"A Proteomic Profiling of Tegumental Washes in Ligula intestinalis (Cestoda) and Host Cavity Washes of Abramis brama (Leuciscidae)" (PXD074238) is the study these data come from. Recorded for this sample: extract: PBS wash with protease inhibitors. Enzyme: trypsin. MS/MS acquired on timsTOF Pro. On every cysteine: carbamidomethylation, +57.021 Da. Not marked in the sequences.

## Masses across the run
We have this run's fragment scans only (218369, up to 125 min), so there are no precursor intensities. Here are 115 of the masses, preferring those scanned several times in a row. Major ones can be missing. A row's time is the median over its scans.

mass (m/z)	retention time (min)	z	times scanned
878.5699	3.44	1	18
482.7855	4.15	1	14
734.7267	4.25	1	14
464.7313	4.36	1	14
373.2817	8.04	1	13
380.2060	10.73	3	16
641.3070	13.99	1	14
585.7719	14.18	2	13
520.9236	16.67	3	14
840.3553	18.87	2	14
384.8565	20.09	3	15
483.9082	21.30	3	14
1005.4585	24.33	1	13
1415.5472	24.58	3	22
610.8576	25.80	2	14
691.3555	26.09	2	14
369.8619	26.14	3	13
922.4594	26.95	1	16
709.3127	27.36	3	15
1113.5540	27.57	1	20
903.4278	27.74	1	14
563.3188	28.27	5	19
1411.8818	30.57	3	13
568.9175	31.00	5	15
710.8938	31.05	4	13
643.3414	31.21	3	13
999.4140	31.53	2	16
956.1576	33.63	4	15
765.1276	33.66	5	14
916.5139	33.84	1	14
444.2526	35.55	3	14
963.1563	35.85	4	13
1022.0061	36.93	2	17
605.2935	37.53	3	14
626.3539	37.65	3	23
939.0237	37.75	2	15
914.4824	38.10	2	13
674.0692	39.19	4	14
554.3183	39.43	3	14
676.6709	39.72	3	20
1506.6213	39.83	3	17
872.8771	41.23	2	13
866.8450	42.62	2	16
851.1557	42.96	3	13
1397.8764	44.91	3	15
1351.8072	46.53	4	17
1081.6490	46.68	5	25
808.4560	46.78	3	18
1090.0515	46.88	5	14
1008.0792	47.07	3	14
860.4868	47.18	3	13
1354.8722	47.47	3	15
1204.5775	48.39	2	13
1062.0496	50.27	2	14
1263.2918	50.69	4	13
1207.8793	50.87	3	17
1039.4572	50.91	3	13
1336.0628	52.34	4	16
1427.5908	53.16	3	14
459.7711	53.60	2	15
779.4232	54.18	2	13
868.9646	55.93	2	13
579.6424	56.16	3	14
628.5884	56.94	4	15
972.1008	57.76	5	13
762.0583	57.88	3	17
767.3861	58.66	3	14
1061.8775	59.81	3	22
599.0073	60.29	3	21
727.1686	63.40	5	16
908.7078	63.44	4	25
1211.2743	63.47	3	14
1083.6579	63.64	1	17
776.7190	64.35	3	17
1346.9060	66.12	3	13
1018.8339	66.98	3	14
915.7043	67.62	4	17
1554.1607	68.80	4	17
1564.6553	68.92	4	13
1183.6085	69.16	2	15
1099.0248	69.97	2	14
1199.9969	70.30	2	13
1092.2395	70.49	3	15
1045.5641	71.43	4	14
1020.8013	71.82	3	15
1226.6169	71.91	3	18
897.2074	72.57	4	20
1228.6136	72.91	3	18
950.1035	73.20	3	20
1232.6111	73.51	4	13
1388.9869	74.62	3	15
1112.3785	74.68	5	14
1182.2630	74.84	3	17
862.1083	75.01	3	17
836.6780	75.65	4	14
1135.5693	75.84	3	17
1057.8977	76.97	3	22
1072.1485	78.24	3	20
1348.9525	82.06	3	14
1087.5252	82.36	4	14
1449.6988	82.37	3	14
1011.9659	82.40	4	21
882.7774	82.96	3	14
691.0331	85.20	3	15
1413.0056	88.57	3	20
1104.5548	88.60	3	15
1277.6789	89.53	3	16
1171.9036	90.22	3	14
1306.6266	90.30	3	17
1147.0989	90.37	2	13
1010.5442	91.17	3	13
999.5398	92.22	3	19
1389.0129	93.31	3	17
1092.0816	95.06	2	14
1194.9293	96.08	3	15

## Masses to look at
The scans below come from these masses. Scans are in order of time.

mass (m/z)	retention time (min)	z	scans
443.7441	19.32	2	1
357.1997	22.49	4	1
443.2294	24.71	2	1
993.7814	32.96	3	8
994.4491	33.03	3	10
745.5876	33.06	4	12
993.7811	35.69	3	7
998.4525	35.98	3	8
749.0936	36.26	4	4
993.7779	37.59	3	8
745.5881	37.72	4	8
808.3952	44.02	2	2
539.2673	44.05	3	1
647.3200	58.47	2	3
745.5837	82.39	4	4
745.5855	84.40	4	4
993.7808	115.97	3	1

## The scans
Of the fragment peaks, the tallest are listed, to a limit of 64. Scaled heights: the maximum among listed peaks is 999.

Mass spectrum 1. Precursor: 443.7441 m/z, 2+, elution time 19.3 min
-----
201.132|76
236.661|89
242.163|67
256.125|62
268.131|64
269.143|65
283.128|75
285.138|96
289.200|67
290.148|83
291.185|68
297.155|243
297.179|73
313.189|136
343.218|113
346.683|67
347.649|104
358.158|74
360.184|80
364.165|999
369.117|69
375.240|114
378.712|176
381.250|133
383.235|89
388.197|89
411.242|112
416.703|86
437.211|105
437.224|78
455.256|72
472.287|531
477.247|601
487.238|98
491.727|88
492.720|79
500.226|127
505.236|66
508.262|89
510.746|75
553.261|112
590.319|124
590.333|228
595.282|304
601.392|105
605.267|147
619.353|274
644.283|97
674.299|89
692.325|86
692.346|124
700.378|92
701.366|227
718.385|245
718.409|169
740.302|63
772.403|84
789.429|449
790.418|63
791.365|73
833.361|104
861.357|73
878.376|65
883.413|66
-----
Identified fragments: 364.17 y3 +CGK; 477.25 y4 +I; 590.33 y5 +I; 718.39 y6 +Q; 789.43 y7 +A; 297.16 b3 +PAQ; 701.37 y6-NH3; 772.40 y7-NH3; 313.19 internal AQI
Rank 1: PAQIICGK (almost certain)

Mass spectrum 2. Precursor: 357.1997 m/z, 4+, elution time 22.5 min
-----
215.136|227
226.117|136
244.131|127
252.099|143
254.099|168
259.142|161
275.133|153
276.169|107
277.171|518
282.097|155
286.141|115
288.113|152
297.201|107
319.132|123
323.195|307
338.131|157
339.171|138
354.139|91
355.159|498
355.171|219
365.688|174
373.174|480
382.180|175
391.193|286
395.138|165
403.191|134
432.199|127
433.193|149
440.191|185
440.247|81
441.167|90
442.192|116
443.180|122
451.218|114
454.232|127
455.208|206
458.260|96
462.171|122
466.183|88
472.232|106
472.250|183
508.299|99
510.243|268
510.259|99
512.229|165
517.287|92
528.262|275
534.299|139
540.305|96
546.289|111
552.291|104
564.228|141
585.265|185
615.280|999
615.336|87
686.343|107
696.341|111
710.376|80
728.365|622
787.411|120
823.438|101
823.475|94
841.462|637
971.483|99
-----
Identified fragments: 276.17 y2 +TR; 391.19 y3 +D; 528.26 y4 +H; 615.28 y5 +S; 728.37 y6 +I; 841.46 y7 +I; 259.14 y2-NH3; 510.24 y4-H2O; 823.44 y7-H2O; 373.17 internal DKE
Rank 1: LVDKEIISHDTR (almost certain)

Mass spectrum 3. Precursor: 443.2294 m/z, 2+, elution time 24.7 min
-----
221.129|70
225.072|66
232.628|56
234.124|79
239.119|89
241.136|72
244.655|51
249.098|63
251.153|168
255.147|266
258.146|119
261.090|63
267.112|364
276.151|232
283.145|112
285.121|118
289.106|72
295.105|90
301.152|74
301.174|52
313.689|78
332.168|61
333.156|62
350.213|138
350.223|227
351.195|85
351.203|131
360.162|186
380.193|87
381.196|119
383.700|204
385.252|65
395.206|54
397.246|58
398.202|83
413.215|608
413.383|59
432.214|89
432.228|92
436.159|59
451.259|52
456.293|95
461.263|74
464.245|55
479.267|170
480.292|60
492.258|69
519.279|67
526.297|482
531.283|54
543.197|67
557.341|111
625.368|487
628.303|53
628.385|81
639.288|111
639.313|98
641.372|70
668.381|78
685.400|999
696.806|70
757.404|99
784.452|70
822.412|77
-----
Identified fragments: 276.15 y2 +EK; 413.22 y3 +H; 526.30 y4 +I; 625.37 y5 +V; 261.09 b2 +(+27.99)-TM; 360.16 b3 +V; 258.15 y2-H2O; 395.21 y3-H2O; 332.17 a3; 380.19 internal IHE
Rank 1: (+27.99)-TMVIHEK (more likely than not); or T(+27.99)MVIHEK (less likely)

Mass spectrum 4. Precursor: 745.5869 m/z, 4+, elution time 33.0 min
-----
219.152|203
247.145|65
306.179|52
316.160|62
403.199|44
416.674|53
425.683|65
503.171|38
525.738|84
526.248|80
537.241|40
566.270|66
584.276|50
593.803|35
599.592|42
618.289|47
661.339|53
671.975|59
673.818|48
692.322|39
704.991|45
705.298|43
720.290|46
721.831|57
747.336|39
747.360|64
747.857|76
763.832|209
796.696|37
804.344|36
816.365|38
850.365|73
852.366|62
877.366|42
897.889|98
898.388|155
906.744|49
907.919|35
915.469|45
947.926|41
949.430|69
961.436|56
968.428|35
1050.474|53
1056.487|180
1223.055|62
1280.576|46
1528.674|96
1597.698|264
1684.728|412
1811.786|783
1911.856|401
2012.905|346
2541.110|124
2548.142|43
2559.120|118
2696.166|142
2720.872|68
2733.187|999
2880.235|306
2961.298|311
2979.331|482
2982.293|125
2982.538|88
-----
Identified fragments: none made
Rank 1: no confident match

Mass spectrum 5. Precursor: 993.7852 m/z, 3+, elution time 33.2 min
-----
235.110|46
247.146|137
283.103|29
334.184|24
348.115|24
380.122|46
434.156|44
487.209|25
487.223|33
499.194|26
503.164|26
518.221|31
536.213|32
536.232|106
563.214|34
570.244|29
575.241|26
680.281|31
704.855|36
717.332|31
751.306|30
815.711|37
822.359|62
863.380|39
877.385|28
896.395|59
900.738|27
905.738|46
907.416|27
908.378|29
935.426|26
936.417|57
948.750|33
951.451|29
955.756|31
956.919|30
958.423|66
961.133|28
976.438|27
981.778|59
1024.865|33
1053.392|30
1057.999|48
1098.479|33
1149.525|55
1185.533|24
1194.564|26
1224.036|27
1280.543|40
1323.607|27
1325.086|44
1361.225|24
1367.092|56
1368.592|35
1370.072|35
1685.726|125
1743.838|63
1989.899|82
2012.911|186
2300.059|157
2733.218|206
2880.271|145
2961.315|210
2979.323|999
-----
Identified fragments: none made
Rank 1: no confident match

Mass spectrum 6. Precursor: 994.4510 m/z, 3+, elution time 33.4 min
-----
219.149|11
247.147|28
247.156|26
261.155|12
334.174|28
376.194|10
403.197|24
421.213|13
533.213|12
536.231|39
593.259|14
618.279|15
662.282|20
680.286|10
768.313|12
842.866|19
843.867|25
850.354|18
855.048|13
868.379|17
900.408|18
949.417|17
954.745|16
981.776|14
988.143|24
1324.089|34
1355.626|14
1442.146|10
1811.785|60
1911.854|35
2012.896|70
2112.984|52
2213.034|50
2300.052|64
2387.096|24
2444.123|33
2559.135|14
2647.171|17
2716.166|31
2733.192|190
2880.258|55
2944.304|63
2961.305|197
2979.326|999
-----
Identified fragments: 261.16 y2 +NK; 618.28 y5 +NQD; 843.87 y15++; 247.15 b2 +VF; 334.17 b3 +S; 421.21 b4 +S; 536.23 b5 +D; 593.26 b6 +G; 680.29 b7 +S; 868.38 b9 +ST; 403.20 b4-H2O; 662.28 b7-H2O; 850.35 b9-H2O; 949.42 b10-H2O; 219.15 a2
Rank 1: VFSSDGSSTVTVQSAGDSH(+15.99)HFDVNQDNK (less likely); or VFSSDGSSTVTVQSAGDSHH(+15.99)FDVNQDNK (less likely)

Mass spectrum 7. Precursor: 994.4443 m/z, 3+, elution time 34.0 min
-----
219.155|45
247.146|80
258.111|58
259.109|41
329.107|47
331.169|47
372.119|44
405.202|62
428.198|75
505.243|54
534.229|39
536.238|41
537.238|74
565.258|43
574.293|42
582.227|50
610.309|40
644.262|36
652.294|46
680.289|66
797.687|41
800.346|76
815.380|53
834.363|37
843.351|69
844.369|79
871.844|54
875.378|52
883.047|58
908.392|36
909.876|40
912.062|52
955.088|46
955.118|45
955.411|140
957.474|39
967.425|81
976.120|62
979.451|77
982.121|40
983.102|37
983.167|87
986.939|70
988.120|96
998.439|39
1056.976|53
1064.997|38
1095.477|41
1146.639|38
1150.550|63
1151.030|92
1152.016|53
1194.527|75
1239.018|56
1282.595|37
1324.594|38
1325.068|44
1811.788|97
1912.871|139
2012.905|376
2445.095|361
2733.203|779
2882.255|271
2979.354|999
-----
Identified fragments: 979.45 y8; 800.35 y14++; 1324.59 y25++; 2882.26 y27 +FS; 247.15 b2 +VF; 536.24 b5 +SSD; 680.29 b7 +GS; 967.43 b10 +STV; 652.29 a7
Rank 1: VFSSDGSSTVTVQSAGDSH(+15.99)HFDVNQDNK (less likely); or VFSSDGSSTVTVQSAGDSHH(+15.99)FDVNQDNK (less likely)

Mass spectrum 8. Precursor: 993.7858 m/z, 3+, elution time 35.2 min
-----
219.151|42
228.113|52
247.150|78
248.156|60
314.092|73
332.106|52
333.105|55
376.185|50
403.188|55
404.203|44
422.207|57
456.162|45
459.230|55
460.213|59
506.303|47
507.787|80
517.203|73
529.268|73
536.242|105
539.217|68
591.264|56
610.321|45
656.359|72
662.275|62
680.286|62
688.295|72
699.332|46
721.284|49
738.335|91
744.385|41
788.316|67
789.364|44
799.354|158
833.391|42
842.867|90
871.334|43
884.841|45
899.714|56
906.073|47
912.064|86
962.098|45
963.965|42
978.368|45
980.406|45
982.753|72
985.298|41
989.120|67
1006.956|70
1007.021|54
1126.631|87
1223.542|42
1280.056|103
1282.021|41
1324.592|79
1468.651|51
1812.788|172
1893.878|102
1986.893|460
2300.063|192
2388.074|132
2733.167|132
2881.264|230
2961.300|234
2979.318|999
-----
Identified fragments: none made
Rank 1: unidentified

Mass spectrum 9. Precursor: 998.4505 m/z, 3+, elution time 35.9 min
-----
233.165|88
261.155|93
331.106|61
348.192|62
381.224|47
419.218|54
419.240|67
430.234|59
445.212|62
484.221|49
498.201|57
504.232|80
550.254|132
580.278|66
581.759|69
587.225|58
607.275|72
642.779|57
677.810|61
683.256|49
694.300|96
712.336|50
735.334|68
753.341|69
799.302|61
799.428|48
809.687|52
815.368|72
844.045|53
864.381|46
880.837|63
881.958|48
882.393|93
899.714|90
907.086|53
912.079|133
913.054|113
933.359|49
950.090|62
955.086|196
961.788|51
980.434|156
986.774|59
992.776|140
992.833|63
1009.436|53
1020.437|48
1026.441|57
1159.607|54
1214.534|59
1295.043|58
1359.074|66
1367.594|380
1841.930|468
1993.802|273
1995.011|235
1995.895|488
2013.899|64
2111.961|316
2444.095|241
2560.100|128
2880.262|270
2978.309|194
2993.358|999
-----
Identified fragments: none made
Rank 1: unassigned

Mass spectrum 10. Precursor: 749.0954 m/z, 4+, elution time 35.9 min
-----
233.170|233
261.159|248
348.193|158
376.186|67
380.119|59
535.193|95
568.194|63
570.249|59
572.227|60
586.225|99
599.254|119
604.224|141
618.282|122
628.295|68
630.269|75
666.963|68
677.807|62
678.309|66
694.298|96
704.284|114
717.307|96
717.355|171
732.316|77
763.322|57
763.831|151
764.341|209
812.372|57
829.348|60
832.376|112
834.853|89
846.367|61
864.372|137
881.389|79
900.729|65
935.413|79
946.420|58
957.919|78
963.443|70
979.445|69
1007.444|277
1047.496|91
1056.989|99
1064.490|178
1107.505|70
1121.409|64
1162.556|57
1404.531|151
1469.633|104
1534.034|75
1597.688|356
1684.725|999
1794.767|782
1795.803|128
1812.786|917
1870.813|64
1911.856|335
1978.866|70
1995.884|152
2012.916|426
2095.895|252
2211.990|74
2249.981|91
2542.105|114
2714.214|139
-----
Identified fragments: none made
Rank 1: no reliable match

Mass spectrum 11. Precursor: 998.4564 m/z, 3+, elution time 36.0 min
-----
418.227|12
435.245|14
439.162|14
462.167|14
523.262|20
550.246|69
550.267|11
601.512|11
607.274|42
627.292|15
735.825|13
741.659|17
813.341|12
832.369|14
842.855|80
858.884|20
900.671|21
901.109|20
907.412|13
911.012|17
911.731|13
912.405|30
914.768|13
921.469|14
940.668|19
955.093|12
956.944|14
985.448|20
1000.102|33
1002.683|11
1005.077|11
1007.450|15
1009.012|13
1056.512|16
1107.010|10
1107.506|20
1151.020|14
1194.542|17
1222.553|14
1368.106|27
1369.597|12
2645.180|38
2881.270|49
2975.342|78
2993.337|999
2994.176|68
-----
Identified fragments: none made
Rank 1: none found

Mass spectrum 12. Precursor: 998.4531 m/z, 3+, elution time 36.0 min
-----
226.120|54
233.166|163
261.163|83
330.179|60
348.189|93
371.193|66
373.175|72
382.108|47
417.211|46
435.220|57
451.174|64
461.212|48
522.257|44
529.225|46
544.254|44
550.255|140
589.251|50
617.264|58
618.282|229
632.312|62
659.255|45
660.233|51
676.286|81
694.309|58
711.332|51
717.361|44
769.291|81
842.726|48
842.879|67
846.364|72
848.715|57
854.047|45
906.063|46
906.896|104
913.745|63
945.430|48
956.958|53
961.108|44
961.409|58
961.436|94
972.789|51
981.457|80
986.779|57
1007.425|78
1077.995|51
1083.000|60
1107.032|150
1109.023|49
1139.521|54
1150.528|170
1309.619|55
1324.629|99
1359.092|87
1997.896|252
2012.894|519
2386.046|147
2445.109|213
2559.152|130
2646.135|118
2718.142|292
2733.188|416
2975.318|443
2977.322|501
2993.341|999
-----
Identified fragments: none made
Rank 1: unassigned

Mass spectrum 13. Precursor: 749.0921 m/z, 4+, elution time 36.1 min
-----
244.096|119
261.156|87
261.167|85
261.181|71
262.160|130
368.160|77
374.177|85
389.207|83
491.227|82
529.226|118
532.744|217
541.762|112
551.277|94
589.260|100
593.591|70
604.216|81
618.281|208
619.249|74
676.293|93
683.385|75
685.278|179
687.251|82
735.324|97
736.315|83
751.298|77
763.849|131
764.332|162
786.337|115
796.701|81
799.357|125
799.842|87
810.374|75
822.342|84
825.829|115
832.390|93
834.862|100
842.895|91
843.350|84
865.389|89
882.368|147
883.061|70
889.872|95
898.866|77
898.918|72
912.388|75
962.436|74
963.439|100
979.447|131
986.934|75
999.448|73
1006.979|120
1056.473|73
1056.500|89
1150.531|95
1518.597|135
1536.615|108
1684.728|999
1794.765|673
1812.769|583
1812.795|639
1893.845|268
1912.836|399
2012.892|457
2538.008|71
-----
Identified fragments: none made
Rank 1: no confident match

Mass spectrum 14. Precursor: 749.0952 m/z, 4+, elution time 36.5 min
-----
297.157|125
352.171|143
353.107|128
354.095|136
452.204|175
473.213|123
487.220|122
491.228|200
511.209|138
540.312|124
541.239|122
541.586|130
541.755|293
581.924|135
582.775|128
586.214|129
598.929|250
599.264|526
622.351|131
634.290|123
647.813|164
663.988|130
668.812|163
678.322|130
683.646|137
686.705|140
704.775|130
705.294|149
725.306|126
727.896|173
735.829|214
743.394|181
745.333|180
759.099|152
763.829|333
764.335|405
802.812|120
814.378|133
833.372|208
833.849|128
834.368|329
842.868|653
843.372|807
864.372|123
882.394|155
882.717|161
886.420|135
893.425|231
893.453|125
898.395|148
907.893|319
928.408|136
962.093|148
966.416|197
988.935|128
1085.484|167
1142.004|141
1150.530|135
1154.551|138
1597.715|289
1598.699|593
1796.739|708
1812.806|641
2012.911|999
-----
Identified fragments: none made
Rank 1: not identified

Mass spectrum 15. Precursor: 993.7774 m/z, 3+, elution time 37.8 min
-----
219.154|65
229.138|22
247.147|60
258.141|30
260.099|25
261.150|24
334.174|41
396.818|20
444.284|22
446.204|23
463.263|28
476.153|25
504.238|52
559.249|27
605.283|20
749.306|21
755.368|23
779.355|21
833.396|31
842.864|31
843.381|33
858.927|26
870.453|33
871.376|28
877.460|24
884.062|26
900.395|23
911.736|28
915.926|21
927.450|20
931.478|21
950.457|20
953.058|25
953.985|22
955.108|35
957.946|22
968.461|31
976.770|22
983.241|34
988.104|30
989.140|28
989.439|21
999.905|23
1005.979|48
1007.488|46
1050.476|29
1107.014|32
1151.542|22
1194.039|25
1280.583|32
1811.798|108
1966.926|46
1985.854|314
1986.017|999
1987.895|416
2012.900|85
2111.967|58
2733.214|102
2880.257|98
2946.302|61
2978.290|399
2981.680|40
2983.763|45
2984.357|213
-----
Identified fragments: none made
Rank 1: none found

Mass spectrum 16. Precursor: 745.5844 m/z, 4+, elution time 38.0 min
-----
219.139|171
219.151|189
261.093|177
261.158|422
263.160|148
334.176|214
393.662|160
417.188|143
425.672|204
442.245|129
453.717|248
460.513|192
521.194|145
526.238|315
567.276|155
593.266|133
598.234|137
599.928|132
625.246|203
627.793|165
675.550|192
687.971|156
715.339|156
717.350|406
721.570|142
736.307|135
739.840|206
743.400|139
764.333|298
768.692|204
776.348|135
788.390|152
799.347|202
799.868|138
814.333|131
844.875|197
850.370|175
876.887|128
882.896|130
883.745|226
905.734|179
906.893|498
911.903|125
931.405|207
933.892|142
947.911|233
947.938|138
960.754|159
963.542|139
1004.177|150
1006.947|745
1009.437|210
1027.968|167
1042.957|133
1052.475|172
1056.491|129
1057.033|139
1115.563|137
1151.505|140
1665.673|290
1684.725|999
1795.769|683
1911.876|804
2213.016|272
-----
Identified fragments: none made
Rank 1: unassigned

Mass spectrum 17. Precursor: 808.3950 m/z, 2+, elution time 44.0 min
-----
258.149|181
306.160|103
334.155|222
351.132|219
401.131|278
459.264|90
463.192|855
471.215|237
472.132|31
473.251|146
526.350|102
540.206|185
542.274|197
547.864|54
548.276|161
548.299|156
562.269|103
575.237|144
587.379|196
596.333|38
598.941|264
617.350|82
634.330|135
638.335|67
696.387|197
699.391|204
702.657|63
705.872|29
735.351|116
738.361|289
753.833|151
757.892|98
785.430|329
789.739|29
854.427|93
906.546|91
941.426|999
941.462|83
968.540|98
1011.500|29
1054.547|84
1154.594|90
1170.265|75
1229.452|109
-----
Identified fragments: none made
Rank 1: no confident match

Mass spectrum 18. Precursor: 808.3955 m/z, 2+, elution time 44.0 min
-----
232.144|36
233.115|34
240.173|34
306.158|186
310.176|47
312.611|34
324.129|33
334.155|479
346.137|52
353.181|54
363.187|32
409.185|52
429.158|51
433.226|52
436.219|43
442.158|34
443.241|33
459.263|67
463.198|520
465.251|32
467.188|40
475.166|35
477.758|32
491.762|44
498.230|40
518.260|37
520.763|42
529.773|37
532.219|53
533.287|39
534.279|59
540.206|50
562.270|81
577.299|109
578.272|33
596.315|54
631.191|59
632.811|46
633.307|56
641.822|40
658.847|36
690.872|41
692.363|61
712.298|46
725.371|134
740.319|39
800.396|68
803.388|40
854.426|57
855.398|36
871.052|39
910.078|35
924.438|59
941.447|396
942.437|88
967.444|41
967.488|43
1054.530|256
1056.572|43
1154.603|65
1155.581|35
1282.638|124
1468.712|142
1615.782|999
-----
Identified fragments: none made
Rank 1: unassigned

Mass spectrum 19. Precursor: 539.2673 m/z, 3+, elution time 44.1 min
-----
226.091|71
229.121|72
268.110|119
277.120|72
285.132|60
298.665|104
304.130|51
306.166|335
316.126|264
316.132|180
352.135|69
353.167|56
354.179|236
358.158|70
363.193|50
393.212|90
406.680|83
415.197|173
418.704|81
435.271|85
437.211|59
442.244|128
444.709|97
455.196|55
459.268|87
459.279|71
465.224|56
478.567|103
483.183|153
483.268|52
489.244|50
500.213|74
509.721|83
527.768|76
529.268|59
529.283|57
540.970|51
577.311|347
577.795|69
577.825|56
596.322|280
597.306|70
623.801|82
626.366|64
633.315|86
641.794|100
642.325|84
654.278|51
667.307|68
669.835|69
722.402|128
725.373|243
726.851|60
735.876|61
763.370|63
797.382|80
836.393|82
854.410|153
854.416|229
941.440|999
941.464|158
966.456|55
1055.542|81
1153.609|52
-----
Identified fragments: none made
Rank 1: none found

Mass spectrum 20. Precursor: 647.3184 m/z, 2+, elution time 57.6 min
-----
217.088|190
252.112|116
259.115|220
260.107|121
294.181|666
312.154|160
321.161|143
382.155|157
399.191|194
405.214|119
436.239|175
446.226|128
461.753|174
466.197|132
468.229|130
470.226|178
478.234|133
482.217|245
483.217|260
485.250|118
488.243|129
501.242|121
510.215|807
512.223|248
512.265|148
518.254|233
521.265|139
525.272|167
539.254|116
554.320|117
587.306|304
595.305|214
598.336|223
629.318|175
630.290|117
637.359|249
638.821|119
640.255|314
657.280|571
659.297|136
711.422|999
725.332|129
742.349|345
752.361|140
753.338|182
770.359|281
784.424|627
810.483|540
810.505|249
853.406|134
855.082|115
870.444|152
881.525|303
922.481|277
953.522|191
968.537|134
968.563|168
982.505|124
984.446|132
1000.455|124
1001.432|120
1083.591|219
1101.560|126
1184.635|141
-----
Identified fragments: 294.18 y2 +FK; 637.36 y5 +ITE; 784.42 y6 +F; 259.12 b2 +(+27.99)-MV; 510.22 b4 +NH; 657.28 b5 +F; 770.36 b6 +I; 1000.46 b8 +TE; 405.21 y3-H2O; 640.26 b5-NH3; 752.36 b6-H2O; 753.34 b6-NH3; 853.41 b7-H2O; 482.22 a4; 512.27 internal NHFI
Rank 1: (+27.99)-MVNHFITEFK (highly likely)

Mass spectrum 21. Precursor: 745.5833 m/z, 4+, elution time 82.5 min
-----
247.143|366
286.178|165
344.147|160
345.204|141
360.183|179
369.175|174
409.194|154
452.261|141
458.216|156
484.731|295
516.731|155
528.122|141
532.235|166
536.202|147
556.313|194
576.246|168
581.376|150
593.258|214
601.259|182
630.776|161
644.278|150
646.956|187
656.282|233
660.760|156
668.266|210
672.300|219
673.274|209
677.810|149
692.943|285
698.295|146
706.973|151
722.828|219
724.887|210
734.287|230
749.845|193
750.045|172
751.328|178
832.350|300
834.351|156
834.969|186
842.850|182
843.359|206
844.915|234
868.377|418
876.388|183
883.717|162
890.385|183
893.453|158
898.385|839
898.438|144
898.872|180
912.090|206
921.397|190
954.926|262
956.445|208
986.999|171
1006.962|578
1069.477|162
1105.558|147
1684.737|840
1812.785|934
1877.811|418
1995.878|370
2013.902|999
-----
Identified fragments: none made
Rank 1: no reliable match

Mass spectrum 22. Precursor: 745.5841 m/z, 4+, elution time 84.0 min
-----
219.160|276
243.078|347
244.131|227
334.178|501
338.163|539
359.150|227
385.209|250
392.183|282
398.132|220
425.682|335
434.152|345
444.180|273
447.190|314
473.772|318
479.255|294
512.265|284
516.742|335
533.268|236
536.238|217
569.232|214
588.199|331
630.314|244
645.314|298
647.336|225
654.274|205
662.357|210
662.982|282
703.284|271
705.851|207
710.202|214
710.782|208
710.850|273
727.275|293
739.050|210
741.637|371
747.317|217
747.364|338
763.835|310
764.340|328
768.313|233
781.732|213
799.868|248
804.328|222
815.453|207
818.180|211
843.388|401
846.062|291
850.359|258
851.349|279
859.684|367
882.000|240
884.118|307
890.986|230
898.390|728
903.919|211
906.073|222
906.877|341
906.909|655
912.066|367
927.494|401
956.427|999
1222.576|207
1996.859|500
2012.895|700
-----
Identified fragments: none made
Rank 1: unidentified

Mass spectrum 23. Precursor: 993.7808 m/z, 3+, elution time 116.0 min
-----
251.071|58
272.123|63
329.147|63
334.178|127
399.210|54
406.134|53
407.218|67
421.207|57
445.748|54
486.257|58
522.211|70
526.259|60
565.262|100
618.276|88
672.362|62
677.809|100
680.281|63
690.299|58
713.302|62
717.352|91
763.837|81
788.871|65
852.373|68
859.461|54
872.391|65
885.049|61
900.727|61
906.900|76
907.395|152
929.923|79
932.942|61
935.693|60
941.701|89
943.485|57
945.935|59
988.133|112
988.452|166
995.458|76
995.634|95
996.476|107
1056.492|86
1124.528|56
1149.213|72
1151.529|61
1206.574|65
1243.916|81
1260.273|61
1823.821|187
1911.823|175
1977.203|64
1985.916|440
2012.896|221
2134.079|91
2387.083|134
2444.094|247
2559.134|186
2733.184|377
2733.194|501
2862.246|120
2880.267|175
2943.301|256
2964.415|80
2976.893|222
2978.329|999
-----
Identified fragments: none made
Rank 1: unidentified

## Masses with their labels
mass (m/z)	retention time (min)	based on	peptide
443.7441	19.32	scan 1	PAQIICGK
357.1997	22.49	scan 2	LVDKEIISHDTR
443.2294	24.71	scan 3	(+27.99)-TMVIHEK (site uncertain)
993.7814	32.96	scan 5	not assigned
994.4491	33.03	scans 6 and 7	VFSSDGSSTVTVQSAGDSH(+15.99)HFDVNQDNK (only a guess)
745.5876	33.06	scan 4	not assigned
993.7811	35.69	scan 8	not assigned
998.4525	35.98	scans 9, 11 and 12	not assigned
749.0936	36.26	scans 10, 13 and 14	not assigned
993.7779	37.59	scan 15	not assigned
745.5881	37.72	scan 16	not assigned
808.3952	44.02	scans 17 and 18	not assigned
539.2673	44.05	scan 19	not assigned
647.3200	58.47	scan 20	(+27.99)-MVNHFITEFK
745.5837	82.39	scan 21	not assigned
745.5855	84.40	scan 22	not assigned
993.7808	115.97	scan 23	not assigned